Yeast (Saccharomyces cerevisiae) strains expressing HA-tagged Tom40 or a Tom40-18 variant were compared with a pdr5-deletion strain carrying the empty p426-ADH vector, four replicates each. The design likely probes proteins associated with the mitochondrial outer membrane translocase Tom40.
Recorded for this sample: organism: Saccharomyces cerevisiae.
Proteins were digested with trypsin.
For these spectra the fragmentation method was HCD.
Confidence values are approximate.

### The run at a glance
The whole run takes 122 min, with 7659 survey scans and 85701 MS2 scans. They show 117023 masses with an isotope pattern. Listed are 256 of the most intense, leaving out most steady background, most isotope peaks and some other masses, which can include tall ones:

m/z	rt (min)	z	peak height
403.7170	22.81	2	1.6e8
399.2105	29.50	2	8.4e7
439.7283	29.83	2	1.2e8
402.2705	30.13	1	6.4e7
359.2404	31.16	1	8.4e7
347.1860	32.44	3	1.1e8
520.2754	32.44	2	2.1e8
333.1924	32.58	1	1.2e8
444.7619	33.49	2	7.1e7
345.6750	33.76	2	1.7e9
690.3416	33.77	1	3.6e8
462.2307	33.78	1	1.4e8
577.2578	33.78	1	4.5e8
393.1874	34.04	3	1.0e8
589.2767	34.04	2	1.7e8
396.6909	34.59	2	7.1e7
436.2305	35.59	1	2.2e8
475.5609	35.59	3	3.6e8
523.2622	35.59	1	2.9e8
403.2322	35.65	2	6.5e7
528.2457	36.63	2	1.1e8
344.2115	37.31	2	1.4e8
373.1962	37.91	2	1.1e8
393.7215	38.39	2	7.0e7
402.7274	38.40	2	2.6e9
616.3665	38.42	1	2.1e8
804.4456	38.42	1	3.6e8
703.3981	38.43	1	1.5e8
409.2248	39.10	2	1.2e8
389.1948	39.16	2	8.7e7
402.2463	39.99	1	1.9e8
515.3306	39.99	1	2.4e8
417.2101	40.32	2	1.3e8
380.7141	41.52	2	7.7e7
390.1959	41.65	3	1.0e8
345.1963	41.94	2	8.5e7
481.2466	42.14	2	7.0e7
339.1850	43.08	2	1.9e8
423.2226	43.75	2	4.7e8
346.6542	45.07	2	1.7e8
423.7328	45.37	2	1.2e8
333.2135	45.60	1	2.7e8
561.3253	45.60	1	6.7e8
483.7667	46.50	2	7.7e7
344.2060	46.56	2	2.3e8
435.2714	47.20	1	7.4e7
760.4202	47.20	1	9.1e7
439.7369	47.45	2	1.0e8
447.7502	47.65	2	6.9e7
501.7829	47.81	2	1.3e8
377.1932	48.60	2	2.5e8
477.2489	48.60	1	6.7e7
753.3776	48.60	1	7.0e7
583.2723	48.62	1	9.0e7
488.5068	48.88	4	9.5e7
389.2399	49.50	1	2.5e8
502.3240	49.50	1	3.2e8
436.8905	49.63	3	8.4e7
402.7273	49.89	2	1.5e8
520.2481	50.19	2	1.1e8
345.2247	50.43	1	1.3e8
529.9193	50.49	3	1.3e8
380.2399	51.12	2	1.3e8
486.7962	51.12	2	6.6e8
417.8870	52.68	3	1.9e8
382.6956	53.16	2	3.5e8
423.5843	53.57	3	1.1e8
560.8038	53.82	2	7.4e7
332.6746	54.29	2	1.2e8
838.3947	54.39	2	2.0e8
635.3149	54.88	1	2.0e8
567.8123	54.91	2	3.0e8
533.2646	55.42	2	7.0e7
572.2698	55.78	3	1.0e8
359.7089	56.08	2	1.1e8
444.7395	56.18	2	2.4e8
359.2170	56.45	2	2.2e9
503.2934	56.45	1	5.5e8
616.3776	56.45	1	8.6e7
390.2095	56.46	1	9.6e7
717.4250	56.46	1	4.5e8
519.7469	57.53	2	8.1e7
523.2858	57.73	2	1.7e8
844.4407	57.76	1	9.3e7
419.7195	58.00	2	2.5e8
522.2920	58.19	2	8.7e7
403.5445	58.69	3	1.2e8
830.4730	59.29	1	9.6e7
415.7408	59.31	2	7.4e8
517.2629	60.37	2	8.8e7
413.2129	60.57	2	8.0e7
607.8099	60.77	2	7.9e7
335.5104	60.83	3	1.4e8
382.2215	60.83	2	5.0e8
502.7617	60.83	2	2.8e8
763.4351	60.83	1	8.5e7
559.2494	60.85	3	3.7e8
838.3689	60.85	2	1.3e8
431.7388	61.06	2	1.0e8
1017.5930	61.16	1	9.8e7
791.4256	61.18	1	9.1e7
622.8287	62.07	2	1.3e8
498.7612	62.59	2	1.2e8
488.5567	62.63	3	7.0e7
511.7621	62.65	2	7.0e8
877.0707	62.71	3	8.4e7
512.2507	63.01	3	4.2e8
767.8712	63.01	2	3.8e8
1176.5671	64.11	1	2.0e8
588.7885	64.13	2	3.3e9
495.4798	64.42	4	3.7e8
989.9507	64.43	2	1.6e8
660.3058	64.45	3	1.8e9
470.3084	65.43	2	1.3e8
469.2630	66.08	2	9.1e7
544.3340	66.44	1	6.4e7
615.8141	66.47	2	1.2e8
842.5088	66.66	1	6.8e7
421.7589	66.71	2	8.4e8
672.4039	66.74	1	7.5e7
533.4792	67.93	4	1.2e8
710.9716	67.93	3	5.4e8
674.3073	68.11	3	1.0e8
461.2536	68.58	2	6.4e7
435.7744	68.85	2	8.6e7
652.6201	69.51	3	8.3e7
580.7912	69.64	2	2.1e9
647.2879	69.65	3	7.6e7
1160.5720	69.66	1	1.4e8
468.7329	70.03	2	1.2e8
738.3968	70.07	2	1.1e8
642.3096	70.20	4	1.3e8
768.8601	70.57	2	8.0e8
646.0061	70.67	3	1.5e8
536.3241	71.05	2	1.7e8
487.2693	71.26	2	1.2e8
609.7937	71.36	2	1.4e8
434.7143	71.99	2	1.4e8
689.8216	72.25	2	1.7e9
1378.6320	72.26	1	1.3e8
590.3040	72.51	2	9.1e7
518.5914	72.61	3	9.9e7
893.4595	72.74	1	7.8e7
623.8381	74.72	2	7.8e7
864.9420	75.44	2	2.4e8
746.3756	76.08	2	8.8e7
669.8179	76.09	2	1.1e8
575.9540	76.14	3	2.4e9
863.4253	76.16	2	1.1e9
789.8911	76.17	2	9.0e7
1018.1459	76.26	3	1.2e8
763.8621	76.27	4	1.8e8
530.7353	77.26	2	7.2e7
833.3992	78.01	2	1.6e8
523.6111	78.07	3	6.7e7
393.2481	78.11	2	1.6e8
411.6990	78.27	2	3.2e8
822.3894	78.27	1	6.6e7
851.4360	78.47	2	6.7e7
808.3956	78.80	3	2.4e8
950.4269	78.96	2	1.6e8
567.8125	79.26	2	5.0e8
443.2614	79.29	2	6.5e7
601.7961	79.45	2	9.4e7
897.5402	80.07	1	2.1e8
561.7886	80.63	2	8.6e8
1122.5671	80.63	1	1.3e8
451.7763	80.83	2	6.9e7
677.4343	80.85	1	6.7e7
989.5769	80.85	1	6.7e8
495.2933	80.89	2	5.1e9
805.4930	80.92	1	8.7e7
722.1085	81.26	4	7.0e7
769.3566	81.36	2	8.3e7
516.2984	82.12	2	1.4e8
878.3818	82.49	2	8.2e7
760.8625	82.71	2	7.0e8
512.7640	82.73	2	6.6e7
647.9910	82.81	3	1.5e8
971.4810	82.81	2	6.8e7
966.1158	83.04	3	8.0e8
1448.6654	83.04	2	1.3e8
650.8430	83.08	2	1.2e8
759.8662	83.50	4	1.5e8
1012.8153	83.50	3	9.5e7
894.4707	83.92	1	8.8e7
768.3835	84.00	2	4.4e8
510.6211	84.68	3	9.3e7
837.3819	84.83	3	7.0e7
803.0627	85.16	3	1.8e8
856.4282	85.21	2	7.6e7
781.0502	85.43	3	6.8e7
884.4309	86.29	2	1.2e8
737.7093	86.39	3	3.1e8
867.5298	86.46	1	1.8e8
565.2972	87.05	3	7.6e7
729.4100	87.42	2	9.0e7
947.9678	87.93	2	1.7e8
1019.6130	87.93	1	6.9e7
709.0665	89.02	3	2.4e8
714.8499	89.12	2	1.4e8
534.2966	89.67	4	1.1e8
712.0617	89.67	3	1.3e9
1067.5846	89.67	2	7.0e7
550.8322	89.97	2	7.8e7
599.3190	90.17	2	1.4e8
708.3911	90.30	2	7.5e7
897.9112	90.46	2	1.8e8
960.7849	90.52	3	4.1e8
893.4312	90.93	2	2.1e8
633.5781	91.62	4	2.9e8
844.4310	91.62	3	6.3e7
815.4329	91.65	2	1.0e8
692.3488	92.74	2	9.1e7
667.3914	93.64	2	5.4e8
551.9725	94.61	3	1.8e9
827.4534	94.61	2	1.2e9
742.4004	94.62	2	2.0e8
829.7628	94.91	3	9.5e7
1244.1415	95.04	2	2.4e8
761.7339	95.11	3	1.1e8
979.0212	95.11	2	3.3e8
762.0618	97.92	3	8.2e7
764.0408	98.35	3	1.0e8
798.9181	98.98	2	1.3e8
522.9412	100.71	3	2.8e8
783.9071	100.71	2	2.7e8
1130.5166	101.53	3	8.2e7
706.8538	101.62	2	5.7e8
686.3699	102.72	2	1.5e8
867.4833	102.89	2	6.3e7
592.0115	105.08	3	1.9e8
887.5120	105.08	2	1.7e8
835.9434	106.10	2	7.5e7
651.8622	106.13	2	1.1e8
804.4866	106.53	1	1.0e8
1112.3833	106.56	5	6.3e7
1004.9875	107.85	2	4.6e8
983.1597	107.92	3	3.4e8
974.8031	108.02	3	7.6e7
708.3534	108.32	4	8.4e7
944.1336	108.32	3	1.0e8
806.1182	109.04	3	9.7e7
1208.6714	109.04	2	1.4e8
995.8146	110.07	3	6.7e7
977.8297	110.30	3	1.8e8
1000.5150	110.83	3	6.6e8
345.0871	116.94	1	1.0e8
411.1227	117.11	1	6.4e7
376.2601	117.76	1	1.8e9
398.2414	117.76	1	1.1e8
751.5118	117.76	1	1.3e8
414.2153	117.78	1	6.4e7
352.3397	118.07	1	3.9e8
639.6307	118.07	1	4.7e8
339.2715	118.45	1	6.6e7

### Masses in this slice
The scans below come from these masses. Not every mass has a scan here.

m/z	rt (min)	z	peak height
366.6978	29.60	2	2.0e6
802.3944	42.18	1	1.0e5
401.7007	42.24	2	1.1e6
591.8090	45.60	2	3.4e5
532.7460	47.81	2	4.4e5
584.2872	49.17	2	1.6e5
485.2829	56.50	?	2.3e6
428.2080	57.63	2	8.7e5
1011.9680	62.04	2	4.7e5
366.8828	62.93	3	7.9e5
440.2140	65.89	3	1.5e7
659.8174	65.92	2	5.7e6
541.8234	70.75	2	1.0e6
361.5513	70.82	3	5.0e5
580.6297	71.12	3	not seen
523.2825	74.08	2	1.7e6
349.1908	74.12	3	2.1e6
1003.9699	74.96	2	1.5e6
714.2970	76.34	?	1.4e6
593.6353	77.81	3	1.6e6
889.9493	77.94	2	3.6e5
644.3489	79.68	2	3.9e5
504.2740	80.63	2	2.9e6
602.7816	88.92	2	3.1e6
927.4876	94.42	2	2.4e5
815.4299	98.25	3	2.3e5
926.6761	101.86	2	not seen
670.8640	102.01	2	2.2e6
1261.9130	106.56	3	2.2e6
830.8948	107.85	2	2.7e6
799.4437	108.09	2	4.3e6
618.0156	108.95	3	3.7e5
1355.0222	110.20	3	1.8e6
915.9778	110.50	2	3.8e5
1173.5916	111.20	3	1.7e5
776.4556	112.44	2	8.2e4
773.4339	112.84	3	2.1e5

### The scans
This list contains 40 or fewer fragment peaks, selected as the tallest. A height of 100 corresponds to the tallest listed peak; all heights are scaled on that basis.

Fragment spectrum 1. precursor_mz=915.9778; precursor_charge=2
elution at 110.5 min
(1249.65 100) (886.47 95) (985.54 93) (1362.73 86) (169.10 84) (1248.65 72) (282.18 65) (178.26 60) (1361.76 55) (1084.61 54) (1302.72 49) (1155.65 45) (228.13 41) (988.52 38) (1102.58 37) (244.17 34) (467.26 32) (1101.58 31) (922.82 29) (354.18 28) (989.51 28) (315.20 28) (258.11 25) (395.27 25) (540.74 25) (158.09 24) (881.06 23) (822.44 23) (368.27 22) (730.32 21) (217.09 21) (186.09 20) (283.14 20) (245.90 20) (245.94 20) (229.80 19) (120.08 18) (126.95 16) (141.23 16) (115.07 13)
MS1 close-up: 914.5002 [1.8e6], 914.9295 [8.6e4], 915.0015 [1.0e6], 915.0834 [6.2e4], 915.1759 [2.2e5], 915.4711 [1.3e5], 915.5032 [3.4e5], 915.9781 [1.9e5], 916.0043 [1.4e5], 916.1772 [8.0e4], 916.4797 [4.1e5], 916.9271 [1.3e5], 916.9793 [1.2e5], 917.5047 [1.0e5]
Peptide call: NLDWFAVVGILQENGR
Match confidence: 90%
Next best: n/a
Matched peaks:
y8	886.47
y9	985.54
y10	1084.61
y11	1155.65
y12	1302.72
b2	228.13
y1-NH3	158.09
b6-NH3	730.32
Imm-F	120.08

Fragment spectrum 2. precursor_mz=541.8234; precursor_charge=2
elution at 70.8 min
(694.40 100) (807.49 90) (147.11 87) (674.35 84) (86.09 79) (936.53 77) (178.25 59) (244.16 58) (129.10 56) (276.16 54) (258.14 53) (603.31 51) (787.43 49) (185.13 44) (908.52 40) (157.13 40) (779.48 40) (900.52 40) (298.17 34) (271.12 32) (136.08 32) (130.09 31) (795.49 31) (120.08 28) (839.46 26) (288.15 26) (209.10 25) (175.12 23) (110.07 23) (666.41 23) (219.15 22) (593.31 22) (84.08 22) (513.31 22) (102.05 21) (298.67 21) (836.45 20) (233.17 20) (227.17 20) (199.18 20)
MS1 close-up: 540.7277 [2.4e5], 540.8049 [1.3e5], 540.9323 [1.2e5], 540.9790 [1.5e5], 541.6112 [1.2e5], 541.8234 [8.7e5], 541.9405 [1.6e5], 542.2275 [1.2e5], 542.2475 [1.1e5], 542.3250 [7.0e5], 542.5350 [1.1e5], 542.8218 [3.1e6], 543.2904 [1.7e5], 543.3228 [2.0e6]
Peptide call: MRPLPVLEK
Match confidence: 98%
Next best: n/a
Matched peaks:
y1	147.11
y2	276.16
y7	795.49
b2	288.15
b6	694.40
b7	807.49
b8	936.53
y1-H2O	129.10
y1-NH3	130.09
y2-H2O	258.14
b2-NH3	271.12
a6	666.41
Imm-K-NH3	84.08
Imm-L/I	86.09
Imm-E	102.05

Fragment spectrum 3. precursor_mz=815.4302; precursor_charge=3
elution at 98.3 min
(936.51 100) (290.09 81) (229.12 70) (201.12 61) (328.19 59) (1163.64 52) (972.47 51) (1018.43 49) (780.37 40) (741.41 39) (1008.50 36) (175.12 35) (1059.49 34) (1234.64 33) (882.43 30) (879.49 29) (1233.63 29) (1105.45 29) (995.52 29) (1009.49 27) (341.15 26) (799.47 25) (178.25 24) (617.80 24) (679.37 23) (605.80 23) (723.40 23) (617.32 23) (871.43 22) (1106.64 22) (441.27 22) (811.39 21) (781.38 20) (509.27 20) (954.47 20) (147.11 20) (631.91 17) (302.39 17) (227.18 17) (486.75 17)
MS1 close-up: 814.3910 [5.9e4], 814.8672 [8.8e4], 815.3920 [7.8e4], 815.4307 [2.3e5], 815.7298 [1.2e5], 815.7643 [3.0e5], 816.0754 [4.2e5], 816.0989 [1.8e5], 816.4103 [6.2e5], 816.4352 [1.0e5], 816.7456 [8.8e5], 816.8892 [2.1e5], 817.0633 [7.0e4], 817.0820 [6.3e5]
Peptide call: LM(+15.99)AGHWVAISGAAGGLGSLAVQYAK
Match confidence: 75%
Next best: LMAGHW(+15.99)VAISGAAGGLGSLAVQYAK, probability 15%; other, probability 10%
Matched peaks under the best match:
y1	147.11
y4	509.27
y6	679.37
y8	879.49
y9	936.51
y11	1106.64
y12	1163.64
b7	811.39
b8	882.43
b9	995.52
b12²⁺	605.80
y2-NH3	201.12

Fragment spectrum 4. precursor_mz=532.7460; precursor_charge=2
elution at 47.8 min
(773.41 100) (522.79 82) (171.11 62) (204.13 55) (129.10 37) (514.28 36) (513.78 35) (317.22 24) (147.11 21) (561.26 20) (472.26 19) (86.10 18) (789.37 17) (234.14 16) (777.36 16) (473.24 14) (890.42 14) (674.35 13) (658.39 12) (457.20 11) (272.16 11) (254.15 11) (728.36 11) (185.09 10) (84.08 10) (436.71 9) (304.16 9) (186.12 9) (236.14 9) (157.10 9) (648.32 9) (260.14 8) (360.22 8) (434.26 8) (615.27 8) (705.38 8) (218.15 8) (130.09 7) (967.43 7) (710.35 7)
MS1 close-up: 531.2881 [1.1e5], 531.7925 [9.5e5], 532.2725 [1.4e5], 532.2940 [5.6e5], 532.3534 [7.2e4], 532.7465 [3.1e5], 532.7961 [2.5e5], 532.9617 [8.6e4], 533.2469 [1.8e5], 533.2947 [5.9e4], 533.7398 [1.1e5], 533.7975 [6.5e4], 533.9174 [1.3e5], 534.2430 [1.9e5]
Peptide call: SSTDLEQER
Match confidence: 90%
Next best: n/a
Matched peaks:
y2	304.16
y4	561.26
y5	674.35
y6	789.37
y7	890.42
y7-H2O²⁺	436.71
Imm-L/I	86.10

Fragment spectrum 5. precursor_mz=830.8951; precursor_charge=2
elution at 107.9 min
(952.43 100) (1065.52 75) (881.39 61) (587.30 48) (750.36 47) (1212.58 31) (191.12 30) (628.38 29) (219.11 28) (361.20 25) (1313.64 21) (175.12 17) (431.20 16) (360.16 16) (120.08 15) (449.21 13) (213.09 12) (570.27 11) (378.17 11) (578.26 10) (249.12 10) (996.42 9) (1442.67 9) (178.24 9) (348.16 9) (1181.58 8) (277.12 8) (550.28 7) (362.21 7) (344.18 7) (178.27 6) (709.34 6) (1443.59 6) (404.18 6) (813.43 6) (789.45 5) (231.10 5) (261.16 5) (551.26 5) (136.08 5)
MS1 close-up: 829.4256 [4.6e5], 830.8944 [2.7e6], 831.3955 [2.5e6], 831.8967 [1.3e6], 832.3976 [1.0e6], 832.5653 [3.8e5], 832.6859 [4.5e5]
Peptide call: AFETFLAMYPEWR
Match confidence: 99%
Next best: n/a
Matched peaks:
y1	175.12
y2	361.20
y4	587.30
y5	750.36
y6	881.39
y7	952.43
y8	1065.52
y9	1212.58
y10	1313.64
y11	1442.67
b2	219.11
b3	348.16
b4	449.21
y4-NH3	570.27
b4-H2O	431.20
b5-H2O	578.26
a2	191.12
int TF	249.12
int FL	261.16
int FET-H2O	360.16
int TFL	362.21
int FET	378.17
Imm-F	120.08
Imm-Y	136.08

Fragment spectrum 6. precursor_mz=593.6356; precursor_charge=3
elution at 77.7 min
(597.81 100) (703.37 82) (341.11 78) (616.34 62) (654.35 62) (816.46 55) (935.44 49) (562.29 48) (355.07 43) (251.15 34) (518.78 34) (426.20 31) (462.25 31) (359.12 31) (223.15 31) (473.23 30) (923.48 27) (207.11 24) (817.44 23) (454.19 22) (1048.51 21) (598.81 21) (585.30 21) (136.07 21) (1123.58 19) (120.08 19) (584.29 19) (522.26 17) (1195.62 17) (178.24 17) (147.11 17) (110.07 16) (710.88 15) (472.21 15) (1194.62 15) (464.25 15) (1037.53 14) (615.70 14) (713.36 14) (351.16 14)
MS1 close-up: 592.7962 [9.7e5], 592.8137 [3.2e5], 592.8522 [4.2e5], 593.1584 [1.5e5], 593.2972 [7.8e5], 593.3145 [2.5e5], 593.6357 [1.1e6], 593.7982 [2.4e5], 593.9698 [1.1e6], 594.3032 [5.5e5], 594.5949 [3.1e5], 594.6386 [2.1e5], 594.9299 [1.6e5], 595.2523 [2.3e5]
Peptide call: EDNLIASGYLSPEKSR
Match confidence: 99%
Next best: n/a
Matched peaks:
y5	616.34
y6	703.37
y7	816.46
y9²⁺	518.78
y10	1123.58
y10²⁺	562.29
y11	1194.62
y11²⁺	597.81
y12²⁺	654.35
b3	359.12
b4	472.21
b5	585.30
b3-H2O	341.11
b4-H2O	454.19
Imm-Y	136.07
y11 iso1	1195.62

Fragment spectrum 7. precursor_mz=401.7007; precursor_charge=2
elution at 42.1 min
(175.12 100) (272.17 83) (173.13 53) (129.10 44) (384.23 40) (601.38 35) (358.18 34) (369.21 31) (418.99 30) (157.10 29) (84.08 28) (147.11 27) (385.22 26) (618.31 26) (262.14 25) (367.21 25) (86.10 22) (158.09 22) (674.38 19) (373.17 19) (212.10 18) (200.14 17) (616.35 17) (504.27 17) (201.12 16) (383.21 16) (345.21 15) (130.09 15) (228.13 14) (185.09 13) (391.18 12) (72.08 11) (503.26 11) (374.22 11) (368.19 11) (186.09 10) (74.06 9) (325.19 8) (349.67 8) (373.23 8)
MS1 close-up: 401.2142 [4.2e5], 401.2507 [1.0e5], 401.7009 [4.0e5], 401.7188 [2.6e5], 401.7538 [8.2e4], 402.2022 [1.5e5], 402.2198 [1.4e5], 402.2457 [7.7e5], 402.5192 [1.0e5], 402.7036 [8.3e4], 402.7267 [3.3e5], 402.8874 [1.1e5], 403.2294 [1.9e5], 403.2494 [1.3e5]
Peptide call: SPNIEDK
Match confidence: 99%
Next best: n/a
Matched peaks:
y1	147.11
y2	262.14
y3	391.18
y4	504.27
y5	618.31
y6²⁺	358.18
b2	185.09
y1-H2O	129.10
y1-NH3	130.09
y3-H2O	373.17
y6-NH3²⁺	349.67
a2	157.10
int PNI	325.19
Imm-K-NH3	84.08
Imm-L/I	86.10

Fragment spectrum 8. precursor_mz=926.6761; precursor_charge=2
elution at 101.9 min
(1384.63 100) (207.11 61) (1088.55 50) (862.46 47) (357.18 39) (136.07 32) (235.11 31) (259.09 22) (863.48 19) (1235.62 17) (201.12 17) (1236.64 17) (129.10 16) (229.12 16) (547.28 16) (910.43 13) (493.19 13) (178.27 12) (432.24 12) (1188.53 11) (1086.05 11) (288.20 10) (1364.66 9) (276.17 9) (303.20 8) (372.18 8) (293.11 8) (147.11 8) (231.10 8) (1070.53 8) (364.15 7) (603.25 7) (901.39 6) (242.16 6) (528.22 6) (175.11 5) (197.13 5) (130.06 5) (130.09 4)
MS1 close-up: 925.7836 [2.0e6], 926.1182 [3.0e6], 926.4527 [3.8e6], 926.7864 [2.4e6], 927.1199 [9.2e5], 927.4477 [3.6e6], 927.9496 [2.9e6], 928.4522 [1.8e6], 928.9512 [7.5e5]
Peptide call: none found

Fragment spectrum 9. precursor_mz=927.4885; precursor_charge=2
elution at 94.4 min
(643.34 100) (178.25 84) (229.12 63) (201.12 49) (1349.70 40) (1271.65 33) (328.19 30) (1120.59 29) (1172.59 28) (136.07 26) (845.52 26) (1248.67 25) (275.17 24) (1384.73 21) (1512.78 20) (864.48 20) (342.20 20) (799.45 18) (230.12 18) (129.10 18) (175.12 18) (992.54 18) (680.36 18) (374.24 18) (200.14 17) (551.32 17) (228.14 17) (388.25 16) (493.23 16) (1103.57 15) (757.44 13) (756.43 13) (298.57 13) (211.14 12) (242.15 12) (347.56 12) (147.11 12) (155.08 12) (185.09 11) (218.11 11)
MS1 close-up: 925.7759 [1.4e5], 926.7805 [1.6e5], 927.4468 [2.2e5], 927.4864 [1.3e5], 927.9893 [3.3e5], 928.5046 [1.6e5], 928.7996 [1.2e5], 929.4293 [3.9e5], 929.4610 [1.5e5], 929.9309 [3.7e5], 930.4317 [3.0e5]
Peptide call: LDIYTQQQALEYIGAK
Match confidence: 99%
Next best: n/a
Matched peaks:
y1	147.11
y3	275.17
y4	388.25
y5	551.32
y6	680.36
y8	864.48
y9	992.54
y10	1120.59
y11	1248.67
y12	1349.70
y13	1512.78
b2	229.12
b3	342.20
y1-H2O	129.10
y2-H2O	200.14
y10-NH3	1103.57
a2	201.12
int IGA	242.15
Imm-Y	136.07

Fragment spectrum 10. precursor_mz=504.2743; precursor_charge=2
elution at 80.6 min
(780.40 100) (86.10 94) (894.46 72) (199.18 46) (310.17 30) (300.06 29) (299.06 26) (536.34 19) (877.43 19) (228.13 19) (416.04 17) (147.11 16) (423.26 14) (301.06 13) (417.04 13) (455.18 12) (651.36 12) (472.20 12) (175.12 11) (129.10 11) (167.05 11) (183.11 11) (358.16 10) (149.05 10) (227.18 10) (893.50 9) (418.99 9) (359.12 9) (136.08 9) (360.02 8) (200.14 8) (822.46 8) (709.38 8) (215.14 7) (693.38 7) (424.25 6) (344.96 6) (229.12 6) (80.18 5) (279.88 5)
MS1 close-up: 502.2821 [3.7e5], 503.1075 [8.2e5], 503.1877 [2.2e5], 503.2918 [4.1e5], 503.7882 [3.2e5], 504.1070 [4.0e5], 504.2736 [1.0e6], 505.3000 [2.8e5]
Peptide call: INEDILYK
Match confidence: 99%
Next best: n/a
Matched peaks:
y1	147.11
y2	310.17
y3	423.26
y4	536.34
y5	651.36
y6	780.40
y7	894.46
b2	228.13
b4	472.20
y1-H2O	129.10
y7-NH3	877.43
b4-NH3	455.18
a2	200.14
int IL-CO	199.18
int IL	227.18
int DI	229.12
int EDI	358.16
int NED	359.12
Imm-L/I	86.10
Imm-Y	136.08

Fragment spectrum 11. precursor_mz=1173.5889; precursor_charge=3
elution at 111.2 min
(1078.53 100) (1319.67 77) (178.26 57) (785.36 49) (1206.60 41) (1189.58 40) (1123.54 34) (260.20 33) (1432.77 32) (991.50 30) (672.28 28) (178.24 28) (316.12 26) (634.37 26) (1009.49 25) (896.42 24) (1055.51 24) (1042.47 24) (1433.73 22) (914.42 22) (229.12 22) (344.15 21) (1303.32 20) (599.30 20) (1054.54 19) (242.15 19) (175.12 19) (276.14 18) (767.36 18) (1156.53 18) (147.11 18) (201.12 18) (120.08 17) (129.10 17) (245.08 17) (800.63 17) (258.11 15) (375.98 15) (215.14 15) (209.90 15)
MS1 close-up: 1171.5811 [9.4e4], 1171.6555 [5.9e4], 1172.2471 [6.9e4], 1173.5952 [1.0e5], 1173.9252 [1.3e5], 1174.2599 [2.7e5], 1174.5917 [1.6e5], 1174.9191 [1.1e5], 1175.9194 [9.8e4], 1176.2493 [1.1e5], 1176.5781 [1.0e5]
Peptide call: DLDEAQLQEANATGLEIFQLLQSNQDSSTVLK
Match confidence: 90%
Next best: n/a
Matched peaks:
y1	147.11
y2	260.20
y6	634.37
y9	991.50
y10	1078.53
y11	1206.60
y12	1319.67
y13	1432.77
b2	229.12
b3	344.15
b6	672.28
b7	785.36
b9	1042.47
y1-H2O	129.10
y11-NH3	1189.58
b7-H2O	767.36
a2	201.12
int QL	242.15
int DE	245.08
int QE	258.11
int FQ	276.14
int DEA	316.12
Imm-F	120.08

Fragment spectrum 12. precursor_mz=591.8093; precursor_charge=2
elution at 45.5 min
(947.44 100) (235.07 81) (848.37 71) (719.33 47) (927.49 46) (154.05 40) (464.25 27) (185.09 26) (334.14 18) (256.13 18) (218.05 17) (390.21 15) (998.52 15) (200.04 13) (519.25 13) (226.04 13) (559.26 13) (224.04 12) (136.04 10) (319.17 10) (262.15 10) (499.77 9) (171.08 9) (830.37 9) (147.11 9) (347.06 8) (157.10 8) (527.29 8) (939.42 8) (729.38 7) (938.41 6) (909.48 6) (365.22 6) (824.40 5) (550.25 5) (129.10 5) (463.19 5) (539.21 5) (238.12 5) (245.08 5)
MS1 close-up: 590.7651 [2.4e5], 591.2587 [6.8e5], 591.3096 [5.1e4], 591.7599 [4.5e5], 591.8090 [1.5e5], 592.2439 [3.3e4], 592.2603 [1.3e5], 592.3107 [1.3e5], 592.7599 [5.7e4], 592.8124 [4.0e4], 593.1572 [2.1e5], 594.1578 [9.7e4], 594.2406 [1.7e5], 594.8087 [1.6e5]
Peptide call: SPAPTGSHSLTK
Match confidence: 80%
Next best: other, probability 20%
Matched peaks:
y1	147.11
y7	729.38
y9	927.49
y9²⁺	464.25
y10	998.52
y10²⁺	499.77
b2	185.09
b3	256.13
y1-H2O	129.10
y9-H2O	909.48
b3-H2O	238.12
a2	157.10

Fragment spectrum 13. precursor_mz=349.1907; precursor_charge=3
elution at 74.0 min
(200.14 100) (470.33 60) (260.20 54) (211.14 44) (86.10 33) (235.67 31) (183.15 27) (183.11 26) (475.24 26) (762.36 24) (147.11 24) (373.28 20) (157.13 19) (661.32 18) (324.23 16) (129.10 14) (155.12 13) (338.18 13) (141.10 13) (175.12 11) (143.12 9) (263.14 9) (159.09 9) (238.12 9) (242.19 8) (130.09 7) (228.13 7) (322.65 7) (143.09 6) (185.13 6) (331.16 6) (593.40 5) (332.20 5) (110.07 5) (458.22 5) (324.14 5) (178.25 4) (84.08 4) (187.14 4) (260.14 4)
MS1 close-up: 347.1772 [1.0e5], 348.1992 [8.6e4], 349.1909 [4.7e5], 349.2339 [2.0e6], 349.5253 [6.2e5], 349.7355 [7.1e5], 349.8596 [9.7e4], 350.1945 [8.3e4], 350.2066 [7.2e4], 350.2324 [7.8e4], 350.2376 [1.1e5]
Peptide call: VALTWHYR
Match confidence: 99%
Next best: n/a
Matched peaks:
y1	175.12
y2	338.18
y3	475.24
y3²⁺	238.12
y4	661.32
y4²⁺	331.16
y5	762.36
y3-NH3	458.22
y4-NH3²⁺	322.65
a2	143.12
Imm-L/I	86.10
Imm-H	110.07
Imm-W	159.09

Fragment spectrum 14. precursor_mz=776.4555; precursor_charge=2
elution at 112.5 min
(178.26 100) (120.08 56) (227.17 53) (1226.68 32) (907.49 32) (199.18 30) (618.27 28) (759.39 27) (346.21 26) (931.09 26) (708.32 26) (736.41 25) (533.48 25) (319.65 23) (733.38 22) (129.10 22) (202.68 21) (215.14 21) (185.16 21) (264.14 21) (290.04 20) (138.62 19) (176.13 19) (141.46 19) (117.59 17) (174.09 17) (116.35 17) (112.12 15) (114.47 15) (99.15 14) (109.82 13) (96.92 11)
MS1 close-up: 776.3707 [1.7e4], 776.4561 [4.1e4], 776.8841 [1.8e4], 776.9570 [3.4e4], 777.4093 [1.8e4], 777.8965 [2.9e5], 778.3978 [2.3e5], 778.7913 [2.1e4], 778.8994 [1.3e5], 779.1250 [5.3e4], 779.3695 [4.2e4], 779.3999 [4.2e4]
Peptide call: ILVYDLVFDTLIK
Match confidence: 90%
Next best: n/a
Matched peaks:
y6	736.41
y10	1226.68
b2	227.17
y1-H2O	129.10
a2	199.18
Imm-F	120.08

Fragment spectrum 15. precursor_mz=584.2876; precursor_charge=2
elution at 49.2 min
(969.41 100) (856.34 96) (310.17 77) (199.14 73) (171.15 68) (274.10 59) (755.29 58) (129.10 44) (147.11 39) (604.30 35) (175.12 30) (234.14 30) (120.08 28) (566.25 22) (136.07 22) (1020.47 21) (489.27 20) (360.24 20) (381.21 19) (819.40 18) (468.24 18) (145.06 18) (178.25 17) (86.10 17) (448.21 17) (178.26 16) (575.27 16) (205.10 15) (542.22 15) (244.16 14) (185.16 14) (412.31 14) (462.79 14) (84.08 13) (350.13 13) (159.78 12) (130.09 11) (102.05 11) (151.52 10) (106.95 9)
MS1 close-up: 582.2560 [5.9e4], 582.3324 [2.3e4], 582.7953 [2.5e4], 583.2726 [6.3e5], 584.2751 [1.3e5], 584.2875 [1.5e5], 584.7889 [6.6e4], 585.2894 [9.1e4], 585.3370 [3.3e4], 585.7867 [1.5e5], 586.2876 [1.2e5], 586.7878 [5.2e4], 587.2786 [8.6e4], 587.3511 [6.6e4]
Peptide call: VVITC[+47.9847]DEGKR
Match confidence: 40%
Next best: other, probability 60%
Matched peaks:
y1	175.12
y3	360.24
y4	489.27
y5	604.30
y6	755.29
y7	856.34
y8	969.41
b2	199.14
a2	171.15
prec-H2O²⁺	575.27
Imm-K-NH3	84.08
Imm-L/I	86.10
Imm-E	102.05

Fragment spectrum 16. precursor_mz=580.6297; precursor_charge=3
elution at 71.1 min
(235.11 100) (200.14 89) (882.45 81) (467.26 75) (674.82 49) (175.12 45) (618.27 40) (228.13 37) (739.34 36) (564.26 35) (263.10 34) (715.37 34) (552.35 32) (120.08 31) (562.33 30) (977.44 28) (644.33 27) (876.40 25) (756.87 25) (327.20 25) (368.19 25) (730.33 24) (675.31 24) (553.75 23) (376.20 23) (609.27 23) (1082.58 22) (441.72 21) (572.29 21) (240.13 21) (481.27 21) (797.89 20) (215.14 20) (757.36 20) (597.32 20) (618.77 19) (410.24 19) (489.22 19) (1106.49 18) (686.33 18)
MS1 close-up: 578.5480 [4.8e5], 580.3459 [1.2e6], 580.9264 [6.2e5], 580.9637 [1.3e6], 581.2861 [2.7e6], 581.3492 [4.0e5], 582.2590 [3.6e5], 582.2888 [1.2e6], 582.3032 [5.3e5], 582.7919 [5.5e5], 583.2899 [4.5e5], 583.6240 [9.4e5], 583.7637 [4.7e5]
Peptide call: NLSSQQSLPVHIC[+71.0371]DK
Match confidence: 60%
Next best: other, probability 40%
Matched peaks:
y5	686.33
y7	882.45
y7²⁺	441.72
y9	1082.58
y13²⁺	756.87
b2	228.13
b12-NH3²⁺	644.33
a2	200.14

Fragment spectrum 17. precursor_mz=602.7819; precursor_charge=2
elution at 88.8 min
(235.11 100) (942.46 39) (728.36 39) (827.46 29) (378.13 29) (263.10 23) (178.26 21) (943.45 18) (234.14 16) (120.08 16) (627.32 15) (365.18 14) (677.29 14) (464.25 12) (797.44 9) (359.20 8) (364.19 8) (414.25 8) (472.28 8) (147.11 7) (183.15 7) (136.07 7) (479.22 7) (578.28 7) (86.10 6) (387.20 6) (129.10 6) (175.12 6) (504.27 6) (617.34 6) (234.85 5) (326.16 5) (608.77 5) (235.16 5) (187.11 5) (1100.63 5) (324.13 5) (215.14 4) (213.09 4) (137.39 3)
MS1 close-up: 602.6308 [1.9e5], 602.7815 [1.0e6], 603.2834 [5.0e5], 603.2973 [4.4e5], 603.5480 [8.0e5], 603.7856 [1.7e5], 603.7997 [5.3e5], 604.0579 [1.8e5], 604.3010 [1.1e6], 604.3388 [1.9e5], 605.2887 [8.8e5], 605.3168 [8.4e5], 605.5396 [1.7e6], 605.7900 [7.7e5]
Peptide call: DFDVTYVMSK
Match confidence: 99%
Next best: n/a
Matched peaks:
y1	147.11
y2	234.14
y3	365.18
y4	464.25
y5	627.32
y6	728.36
y8	942.46
b2	263.10
b3	378.13
y1-H2O	129.10
a2	235.11
int VTY	364.19
Imm-F	120.08
Imm-Y	136.07

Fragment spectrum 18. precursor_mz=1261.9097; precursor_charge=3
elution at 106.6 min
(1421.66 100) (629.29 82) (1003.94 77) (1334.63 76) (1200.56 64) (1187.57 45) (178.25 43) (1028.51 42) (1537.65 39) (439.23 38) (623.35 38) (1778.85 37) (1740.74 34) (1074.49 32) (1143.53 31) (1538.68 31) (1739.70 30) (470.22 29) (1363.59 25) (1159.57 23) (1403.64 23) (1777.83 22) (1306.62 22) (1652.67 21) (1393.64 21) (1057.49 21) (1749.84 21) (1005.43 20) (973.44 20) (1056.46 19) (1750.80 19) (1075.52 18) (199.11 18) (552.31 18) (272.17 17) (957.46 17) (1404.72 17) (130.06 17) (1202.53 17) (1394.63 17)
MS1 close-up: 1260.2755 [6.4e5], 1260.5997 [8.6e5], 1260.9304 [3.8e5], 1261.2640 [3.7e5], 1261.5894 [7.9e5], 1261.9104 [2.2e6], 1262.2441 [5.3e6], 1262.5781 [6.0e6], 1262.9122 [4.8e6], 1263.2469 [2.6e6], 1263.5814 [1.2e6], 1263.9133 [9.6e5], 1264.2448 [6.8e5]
Peptide call: RVEEN[+0.9840]GTWTLFSPTSAPGLSDC[+71.0371]YGDEFEALYTR
Match confidence: 85%
Next best: other, probability 15%
Matched peaks:
y3	439.23
y4	552.31
y5	623.35
y8	1028.51
y9	1143.53
y10	1200.56
y11	1363.59
y12	1537.65
y13	1652.67
y14	1739.70
y17²⁺	1003.94
b5	629.29
b8	973.44
b9	1074.49
b10	1187.57
b11	1334.63
b12	1421.66
b16	1777.83
b9-H2O	1056.46
b12-H2O	1403.64
b18-H2O²⁺	957.46
b22-NH3²⁺	1202.53
a10	1159.57
a16	1749.84
int PT	199.11
int PGLSD	470.22

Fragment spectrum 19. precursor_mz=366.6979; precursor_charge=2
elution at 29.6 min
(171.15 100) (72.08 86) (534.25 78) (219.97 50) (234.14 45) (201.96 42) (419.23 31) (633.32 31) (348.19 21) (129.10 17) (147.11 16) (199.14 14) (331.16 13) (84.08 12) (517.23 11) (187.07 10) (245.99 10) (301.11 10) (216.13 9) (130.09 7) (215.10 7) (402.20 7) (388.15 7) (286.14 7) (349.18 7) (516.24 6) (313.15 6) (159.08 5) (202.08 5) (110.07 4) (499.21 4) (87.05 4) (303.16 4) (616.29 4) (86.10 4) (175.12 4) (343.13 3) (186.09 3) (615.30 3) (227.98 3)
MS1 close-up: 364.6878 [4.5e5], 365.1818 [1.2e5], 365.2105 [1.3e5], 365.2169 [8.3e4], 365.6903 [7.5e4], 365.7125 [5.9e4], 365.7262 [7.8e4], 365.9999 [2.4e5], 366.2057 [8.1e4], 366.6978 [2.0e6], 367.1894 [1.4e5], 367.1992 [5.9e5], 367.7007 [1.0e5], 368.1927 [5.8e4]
Peptide call: VVDANSK
Match confidence: 99%
Next best: n/a
Matched peaks:
y1	147.11
y2	234.14
y3	348.19
y4	419.23
y5	534.25
y6	633.32
b2	199.14
y1-H2O	129.10
y1-NH3	130.09
y2-H2O	216.13
y3-NH3	331.16
y4-NH3	402.20
y5-H2O	516.24
y5-NH3	517.23
y6-NH3	616.29
a2	171.15
int DA-CO	159.08
int AN	186.09
int DA	187.07
int NS	202.08
int VD	215.10
int VDA	286.14
int DAN	301.11
int DANS	388.15
Imm-V	72.08
Imm-K-NH3	84.08
Imm-N	87.05

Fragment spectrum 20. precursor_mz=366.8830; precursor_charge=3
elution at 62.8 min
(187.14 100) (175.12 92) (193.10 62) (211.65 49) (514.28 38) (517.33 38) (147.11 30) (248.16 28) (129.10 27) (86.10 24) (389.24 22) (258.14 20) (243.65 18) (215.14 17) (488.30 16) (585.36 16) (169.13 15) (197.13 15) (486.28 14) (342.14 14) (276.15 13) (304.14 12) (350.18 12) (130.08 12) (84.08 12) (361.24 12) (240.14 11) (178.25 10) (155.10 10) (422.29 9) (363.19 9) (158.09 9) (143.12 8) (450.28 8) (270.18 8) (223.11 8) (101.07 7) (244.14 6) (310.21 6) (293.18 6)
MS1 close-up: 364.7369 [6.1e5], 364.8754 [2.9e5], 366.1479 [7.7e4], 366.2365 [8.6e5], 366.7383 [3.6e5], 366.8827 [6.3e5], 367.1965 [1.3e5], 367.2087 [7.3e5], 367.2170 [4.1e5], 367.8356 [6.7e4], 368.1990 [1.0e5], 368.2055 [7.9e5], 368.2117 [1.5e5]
Against scan 2, this peptide measures about 15.99 Da heavier. Recurring here: scan 2's y1 and y2. Shifted by that mass: scan 2's b2 to 304.14.
Peptide call: M(+15.99)RPLPVLEK
Match confidence: 99%
Next best: n/a
Matched peaks:
y1	147.11
y2	276.15
y3	389.24
y4	488.30
y5	585.36
y5²⁺	293.18
b2	304.14
b4	514.28
y1-H2O	129.10
y1-NH3	130.08
y2-H2O	258.14
b4-CH4SO	450.28
a4	486.28
int LPV	310.21
Imm-K-NH3	84.08
Imm-L/I	86.10

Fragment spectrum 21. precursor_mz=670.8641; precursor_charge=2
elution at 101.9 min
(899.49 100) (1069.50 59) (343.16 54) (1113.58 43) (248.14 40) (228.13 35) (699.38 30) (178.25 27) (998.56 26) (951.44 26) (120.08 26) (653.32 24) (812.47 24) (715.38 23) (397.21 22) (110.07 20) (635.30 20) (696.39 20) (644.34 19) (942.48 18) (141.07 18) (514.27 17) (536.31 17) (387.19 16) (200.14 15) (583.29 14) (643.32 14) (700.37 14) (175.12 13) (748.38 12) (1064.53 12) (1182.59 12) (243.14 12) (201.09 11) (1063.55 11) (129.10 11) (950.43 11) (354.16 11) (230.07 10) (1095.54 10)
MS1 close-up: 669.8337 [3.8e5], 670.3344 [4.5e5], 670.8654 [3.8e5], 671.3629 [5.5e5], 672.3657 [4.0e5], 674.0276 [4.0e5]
Peptide call: LNDVSLYFLTR
Match confidence: 99%
Next best: n/a
Matched peaks:
y1	175.12
y4	536.31
y5	699.38
y6	812.47
y7	899.49
y8	998.56
y9	1113.58
b2	228.13
b3	343.16
a2	200.14
int ND	230.07
Imm-F	120.08

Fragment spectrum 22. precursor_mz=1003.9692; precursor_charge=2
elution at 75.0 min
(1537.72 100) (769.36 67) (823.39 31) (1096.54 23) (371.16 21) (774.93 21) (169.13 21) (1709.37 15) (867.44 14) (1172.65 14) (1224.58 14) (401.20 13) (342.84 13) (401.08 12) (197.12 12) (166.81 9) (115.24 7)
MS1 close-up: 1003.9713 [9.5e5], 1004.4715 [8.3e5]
Peptide call: DASPVPSEQSSVSSAMSNVK
Match confidence: 90%
Next best: n/a
Matched peaks:
y8	823.39
y11	1096.54
y12	1224.58
y15	1537.72
y15²⁺	769.36
y17²⁺	867.44
b4	371.16

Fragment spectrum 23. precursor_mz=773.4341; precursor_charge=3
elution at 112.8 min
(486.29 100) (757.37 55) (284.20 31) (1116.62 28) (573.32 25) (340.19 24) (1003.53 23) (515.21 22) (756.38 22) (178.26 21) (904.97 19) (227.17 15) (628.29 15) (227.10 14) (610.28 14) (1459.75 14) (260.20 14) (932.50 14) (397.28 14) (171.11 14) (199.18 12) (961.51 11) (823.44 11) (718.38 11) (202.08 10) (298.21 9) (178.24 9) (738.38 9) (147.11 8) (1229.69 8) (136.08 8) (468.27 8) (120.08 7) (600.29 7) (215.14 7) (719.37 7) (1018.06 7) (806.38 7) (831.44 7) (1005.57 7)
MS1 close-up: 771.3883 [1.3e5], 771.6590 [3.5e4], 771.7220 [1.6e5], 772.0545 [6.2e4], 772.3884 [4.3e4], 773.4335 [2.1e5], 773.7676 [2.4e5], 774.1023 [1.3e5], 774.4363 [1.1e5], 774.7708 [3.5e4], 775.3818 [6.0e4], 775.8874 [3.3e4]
Peptide call: VAILIYSVDDIIATLAENEKK
Match confidence: 99%
Next best: n/a
Matched peaks:
y1	147.11
y6	718.38
y7	831.44
y8	932.50
y9	1003.53
y10	1116.62
y11	1229.69
y13	1459.75
y15²⁺	823.44
y16²⁺	904.97
y17²⁺	961.51
y18²⁺	1018.06
b2	171.11
b3	284.20
b4	397.28
int AIL	298.21
Imm-Y	136.08

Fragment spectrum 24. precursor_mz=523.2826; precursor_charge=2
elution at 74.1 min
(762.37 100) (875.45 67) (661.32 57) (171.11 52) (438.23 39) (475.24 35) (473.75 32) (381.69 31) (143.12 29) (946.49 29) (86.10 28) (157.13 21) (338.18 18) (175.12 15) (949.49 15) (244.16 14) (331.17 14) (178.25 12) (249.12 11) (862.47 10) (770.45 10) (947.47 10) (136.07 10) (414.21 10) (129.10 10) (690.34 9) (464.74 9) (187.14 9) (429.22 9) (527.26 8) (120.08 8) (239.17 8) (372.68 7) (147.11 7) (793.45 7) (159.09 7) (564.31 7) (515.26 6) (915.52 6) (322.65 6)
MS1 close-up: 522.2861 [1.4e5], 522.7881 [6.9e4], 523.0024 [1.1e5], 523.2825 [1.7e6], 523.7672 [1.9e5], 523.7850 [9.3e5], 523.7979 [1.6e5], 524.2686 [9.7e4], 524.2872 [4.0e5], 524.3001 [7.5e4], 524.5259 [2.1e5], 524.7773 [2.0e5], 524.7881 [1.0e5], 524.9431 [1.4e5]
The same neutral mass as scan 13, at another charge and at about the same time. The peaks in common include scan 13's y1, y2, y3, y4, y4²⁺ and y5.
Peptide call: VALTWHYR
Match confidence: 99%
Next best: n/a
Matched peaks:
y1	175.12
y2	338.18
y3	475.24
y4	661.32
y4²⁺	331.17
y5	762.37
y5²⁺	381.69
y6	875.45
y6²⁺	438.23
y7	946.49
y7²⁺	473.75
b2	171.11
y4-NH3²⁺	322.65
y5-H2O²⁺	372.68
y6-H2O²⁺	429.22
y7-H2O²⁺	464.74
a2	143.12
Imm-L/I	86.10
Imm-Y	136.07
Imm-W	159.09

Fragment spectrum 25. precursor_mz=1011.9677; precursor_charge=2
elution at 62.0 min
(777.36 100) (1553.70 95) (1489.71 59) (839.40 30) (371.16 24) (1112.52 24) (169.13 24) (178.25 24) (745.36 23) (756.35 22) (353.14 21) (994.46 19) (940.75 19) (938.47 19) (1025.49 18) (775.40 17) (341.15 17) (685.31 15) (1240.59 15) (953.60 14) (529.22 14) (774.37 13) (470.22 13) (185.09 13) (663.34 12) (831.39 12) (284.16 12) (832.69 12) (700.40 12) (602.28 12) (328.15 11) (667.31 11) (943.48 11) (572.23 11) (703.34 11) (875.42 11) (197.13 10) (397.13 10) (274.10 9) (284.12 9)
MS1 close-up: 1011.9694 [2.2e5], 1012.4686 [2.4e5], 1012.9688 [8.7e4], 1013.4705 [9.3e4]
Compared with scan 22, the neutral mass is about 16.00 Da heavier. Recurring here: that scan's b4. Shifted by that mass, divided by the ion's charge: scan 22's y8 to 839.40, y11 to 1112.52, y12 to 1240.59, y15 to 1553.70, y15²⁺ to 777.36.
Peptide call: DASPVPSEQSSVSSAM(+15.99)SNVK
Match confidence: 90%
Next best: n/a
Matched peaks:
y8	839.40
y9	938.47
y10	1025.49
y11	1112.52
y12	1240.59
y13²⁺	685.31
y15	1553.70
y15²⁺	777.36
y17²⁺	875.42
b3	274.10
b4	371.16
b5	470.22
y15-CH4SO	1489.71
b4-H2O	353.14
int PV-CO	169.13
int SP	185.09
int PV	197.13
int SPV	284.16
int PSEQS	529.22

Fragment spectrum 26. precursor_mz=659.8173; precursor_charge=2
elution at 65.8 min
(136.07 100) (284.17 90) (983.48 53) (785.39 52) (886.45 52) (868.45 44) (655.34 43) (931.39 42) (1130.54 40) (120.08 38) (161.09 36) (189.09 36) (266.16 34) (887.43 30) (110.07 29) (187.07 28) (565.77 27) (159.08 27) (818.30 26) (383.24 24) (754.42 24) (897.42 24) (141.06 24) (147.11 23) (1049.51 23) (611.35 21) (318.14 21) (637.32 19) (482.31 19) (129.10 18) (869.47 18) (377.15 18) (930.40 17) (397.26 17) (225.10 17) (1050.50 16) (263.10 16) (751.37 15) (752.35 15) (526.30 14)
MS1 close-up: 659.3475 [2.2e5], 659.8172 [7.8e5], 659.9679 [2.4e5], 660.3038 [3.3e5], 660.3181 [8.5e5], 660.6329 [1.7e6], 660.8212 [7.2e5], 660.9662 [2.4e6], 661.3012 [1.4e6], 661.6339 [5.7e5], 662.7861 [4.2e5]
Peptide call: STFDNVEELHK
Match confidence: 99%
Next best: n/a
Matched peaks:
y1	147.11
y2	284.17
y3	397.26
y4	526.30
y5	655.34
y6	754.42
y7	868.45
y8	983.48
y9	1130.54
y9²⁺	565.77
b2	189.09
y1-H2O	129.10
y2-H2O	266.16
b3-H2O	318.14
a2	161.09
int FD	263.10
Imm-H	110.07
Imm-F	120.08

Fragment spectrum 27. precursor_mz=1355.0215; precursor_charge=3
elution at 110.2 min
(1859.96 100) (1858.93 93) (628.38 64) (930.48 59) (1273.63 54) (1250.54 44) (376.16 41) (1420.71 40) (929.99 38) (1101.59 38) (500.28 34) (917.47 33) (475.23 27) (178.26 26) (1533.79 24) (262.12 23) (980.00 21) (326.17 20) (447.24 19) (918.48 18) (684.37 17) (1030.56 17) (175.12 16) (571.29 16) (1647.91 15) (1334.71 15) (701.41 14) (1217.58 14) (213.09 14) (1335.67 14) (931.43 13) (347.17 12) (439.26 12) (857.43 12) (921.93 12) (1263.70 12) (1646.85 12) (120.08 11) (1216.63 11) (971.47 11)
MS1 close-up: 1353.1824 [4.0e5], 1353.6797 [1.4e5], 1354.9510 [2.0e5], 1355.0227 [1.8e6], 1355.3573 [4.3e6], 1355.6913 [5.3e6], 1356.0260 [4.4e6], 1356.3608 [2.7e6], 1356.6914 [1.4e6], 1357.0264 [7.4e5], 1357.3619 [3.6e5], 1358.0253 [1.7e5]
Peptide call: FNNVLLTADKFASAGYM(+15.99)VFVPDILFGDAISSDKPIDR
Match confidence: 99%
Next best: n/a
Matched peaks:
y1	175.12
y4	500.28
y5	628.38
y8	917.47
y9	1030.56
y10	1101.59
y11	1216.63
y12	1273.63
y13	1420.71
y14	1533.79
y15	1646.85
y17	1858.93
y17²⁺	929.99
b2	262.12
b3	376.16
b4	475.23
b6	701.41
b12	1334.71
b18²⁺	980.00
b5-NH3	571.29
b6-NH3	684.37
b9-NH3	971.47
b17-NH3²⁺	921.93
a4	447.24
int PD	213.09
int PDI	326.17
Imm-F	120.08

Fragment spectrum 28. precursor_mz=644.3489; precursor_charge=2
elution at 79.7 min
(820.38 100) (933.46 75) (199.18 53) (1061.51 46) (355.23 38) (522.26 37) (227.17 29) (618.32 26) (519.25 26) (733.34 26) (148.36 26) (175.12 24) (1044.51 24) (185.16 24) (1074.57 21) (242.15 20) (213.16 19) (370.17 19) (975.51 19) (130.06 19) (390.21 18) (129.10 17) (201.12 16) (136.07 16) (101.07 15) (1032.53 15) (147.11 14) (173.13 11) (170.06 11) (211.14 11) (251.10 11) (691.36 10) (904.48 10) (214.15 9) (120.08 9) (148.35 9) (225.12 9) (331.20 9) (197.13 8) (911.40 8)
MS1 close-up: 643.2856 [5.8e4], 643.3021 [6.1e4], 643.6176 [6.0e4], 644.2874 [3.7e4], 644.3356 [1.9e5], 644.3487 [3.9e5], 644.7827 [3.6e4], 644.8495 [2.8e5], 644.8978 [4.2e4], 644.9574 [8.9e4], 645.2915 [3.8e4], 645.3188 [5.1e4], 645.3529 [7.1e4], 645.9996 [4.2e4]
Peptide call: LLQLSDVESQR
Match confidence: 99%
Next best: n/a
Matched peaks:
y1	175.12
y3	390.21
y4	519.25
y5	618.32
y6	733.34
y7	820.38
y8	933.46
y9	1061.51
b2	227.17
b3	355.23
y9-H2O²⁺	522.26
a2	199.18
int LS-CO	173.13
int LS	201.12
int LQ-CO	214.15
int LQ	242.15
Imm-Q	101.07

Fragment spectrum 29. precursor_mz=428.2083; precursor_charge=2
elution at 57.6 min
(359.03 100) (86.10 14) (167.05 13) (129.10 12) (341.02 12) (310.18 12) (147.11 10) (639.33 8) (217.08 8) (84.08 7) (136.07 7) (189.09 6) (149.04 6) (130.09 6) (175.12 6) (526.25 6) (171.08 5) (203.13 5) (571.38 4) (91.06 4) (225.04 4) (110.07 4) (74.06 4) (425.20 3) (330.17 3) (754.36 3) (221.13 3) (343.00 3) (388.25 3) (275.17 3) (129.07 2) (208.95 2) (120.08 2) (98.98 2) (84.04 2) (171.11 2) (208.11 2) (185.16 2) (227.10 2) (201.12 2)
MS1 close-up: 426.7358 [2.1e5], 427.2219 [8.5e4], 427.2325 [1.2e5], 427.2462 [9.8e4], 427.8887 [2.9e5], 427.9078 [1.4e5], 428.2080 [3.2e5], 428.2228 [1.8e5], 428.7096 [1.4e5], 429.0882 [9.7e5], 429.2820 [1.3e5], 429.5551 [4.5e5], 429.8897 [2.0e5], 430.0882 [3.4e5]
Peptide call: TDITDYK
Match confidence: 99%
Next best: n/a
Matched peaks:
y1	147.11
y2	310.18
y3	425.20
y4	526.25
y5	639.33
y6	754.36
b2	217.08
b3	330.17
y1-H2O	129.10
y1-NH3	130.09
a1	74.06
a2	189.09
Imm-K-NH3	84.08
Imm-L/I	86.10
Imm-Y	136.07

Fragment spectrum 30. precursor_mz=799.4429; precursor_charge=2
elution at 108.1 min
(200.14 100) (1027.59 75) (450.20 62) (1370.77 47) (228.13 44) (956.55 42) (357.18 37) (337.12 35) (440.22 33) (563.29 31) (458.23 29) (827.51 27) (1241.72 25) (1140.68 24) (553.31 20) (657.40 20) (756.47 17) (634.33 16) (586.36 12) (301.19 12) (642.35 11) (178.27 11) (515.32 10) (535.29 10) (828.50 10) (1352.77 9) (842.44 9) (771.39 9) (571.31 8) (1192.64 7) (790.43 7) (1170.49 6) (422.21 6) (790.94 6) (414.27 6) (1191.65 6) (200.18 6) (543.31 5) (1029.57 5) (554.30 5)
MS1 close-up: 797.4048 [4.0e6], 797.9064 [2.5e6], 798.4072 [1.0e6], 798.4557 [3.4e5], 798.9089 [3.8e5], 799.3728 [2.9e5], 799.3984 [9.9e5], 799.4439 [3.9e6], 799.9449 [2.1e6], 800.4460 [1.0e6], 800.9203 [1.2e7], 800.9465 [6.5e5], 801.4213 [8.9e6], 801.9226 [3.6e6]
Peptide call: LQN(+0.98)TITEGPKAVPTK
Match confidence: 40%
Next best: LQ(+0.98)NTITEGPKAVPTK, probability 15%; LNQ(+0.98)TITEGPKAVPTK, probability 10%; other, probability 35%
Matched peaks under the best match:
y5	515.32
y10	1027.59
y11	1140.68
y12	1241.72
b3	357.18
b4	458.23
b5	571.31
b4-H2O	440.22
b5-H2O	553.31
prec-NH3²⁺	790.94

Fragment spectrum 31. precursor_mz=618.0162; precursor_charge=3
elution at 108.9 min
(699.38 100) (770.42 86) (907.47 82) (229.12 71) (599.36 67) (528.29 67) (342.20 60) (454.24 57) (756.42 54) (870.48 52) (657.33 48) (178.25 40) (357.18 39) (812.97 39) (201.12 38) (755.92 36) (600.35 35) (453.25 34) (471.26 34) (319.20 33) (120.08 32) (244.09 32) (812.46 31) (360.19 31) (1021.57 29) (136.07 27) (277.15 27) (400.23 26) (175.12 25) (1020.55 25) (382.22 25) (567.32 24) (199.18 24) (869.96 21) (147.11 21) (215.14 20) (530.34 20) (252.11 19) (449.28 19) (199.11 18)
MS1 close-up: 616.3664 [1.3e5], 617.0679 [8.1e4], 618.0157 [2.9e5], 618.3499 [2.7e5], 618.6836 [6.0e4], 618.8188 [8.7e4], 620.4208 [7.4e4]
Peptide call: LDLLYTLLHLEPQQR
Match confidence: 99%
Next best: n/a
Matched peaks:
y1	175.12
y4	528.29
y5	657.33
y6	770.42
y7	907.47
y7²⁺	454.24
y8	1020.55
y9²⁺	567.32
y11²⁺	699.38
y12²⁺	755.92
y13²⁺	812.46
y14²⁺	869.96
b2	229.12
b3	342.20
a2	201.12
int TL	215.14
int LY	277.15
Imm-Y	136.07
y12²⁺ iso1	756.42
y13²⁺ iso1	812.97
y8 iso1	1021.57

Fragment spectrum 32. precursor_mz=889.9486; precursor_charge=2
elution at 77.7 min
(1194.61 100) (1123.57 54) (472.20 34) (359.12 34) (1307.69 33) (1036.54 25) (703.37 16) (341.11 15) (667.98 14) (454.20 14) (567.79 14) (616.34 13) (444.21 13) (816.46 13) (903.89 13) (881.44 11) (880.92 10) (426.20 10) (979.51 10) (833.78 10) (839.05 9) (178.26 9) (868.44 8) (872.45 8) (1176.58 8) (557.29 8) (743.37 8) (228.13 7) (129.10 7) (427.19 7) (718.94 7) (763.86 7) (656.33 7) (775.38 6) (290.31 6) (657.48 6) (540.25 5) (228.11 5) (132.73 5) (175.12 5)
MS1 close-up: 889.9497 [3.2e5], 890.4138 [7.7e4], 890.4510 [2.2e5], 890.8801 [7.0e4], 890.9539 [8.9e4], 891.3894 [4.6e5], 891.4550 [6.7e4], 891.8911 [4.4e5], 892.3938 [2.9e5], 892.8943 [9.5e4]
Same neutral mass as scan 6, at another charge and at about the same time. The peaks in common include that scan's b3, b4, y5, y6, y7, y10 and y11.
Peptide call: EDNLIASGYLSPEKSR
Match confidence: 99%
Next best: n/a
Matched peaks:
y1	175.12
y5	616.34
y6	703.37
y7	816.46
y8	979.51
y9	1036.54
y10	1123.57
y11	1194.61
y12	1307.69
b3	359.12
b4	472.20
b6	656.33
b3-H2O	341.11
b4-H2O	454.20
a4	444.21
prec-NH3²⁺	881.44
int NL	228.13

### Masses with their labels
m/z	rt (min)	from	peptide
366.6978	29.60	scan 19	VVDANSK
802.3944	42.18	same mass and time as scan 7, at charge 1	SPNIEDK
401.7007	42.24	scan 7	SPNIEDK
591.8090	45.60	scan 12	SPAPTGSHSLTK (uncertain)
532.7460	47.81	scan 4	SSTDLEQER
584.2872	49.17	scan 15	VVITC[+47.9847]DEGKR (only a guess)
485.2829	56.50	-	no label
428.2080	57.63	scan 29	TDITDYK
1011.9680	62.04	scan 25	DASPVPSEQSSVSSAM(+15.99)SNVK
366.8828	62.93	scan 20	M(+15.99)RPLPVLEK
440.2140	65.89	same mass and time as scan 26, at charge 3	STFDNVEELHK
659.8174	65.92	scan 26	STFDNVEELHK
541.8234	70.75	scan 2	MRPLPVLEK
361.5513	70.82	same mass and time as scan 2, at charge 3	MRPLPVLEK
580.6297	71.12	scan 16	NLSSQQSLPVHIC[+71.0371]DK (uncertain)
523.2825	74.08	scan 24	VALTWHYR
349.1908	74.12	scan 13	VALTWHYR
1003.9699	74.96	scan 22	DASPVPSEQSSVSSAMSNVK
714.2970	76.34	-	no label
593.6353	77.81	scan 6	EDNLIASGYLSPEKSR
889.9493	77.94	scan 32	EDNLIASGYLSPEKSR
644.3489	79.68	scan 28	LLQLSDVESQR
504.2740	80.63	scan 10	INEDILYK
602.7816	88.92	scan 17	DFDVTYVMSK
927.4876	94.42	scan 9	LDIYTQQQALEYIGAK
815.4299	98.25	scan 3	LM(+15.99)AGHWVAISGAAGGLGSLAVQYAK (site uncertain)
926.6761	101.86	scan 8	no label
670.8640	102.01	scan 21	LNDVSLYFLTR
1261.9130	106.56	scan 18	RVEEN[+0.9840]GTWTLFSPTSAPGLSDC[+71.0371]YGDEFEALYTR
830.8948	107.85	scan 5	AFETFLAMYPEWR
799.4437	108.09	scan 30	LQN(+0.98)TITEGPKAVPTK (only a guess)
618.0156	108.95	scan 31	LDLLYTLLHLEPQQR
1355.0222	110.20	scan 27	FNNVLLTADKFASAGYM(+15.99)VFVPDILFGDAISSDKPIDR
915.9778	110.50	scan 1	NLDWFAVVGILQENGR
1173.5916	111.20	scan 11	DLDEAQLQEANATGLEIFQLLQSNQDSSTVLK
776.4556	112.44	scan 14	ILVYDLVFDTLIK
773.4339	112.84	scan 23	VAILIYSVDDIIATLAENEKK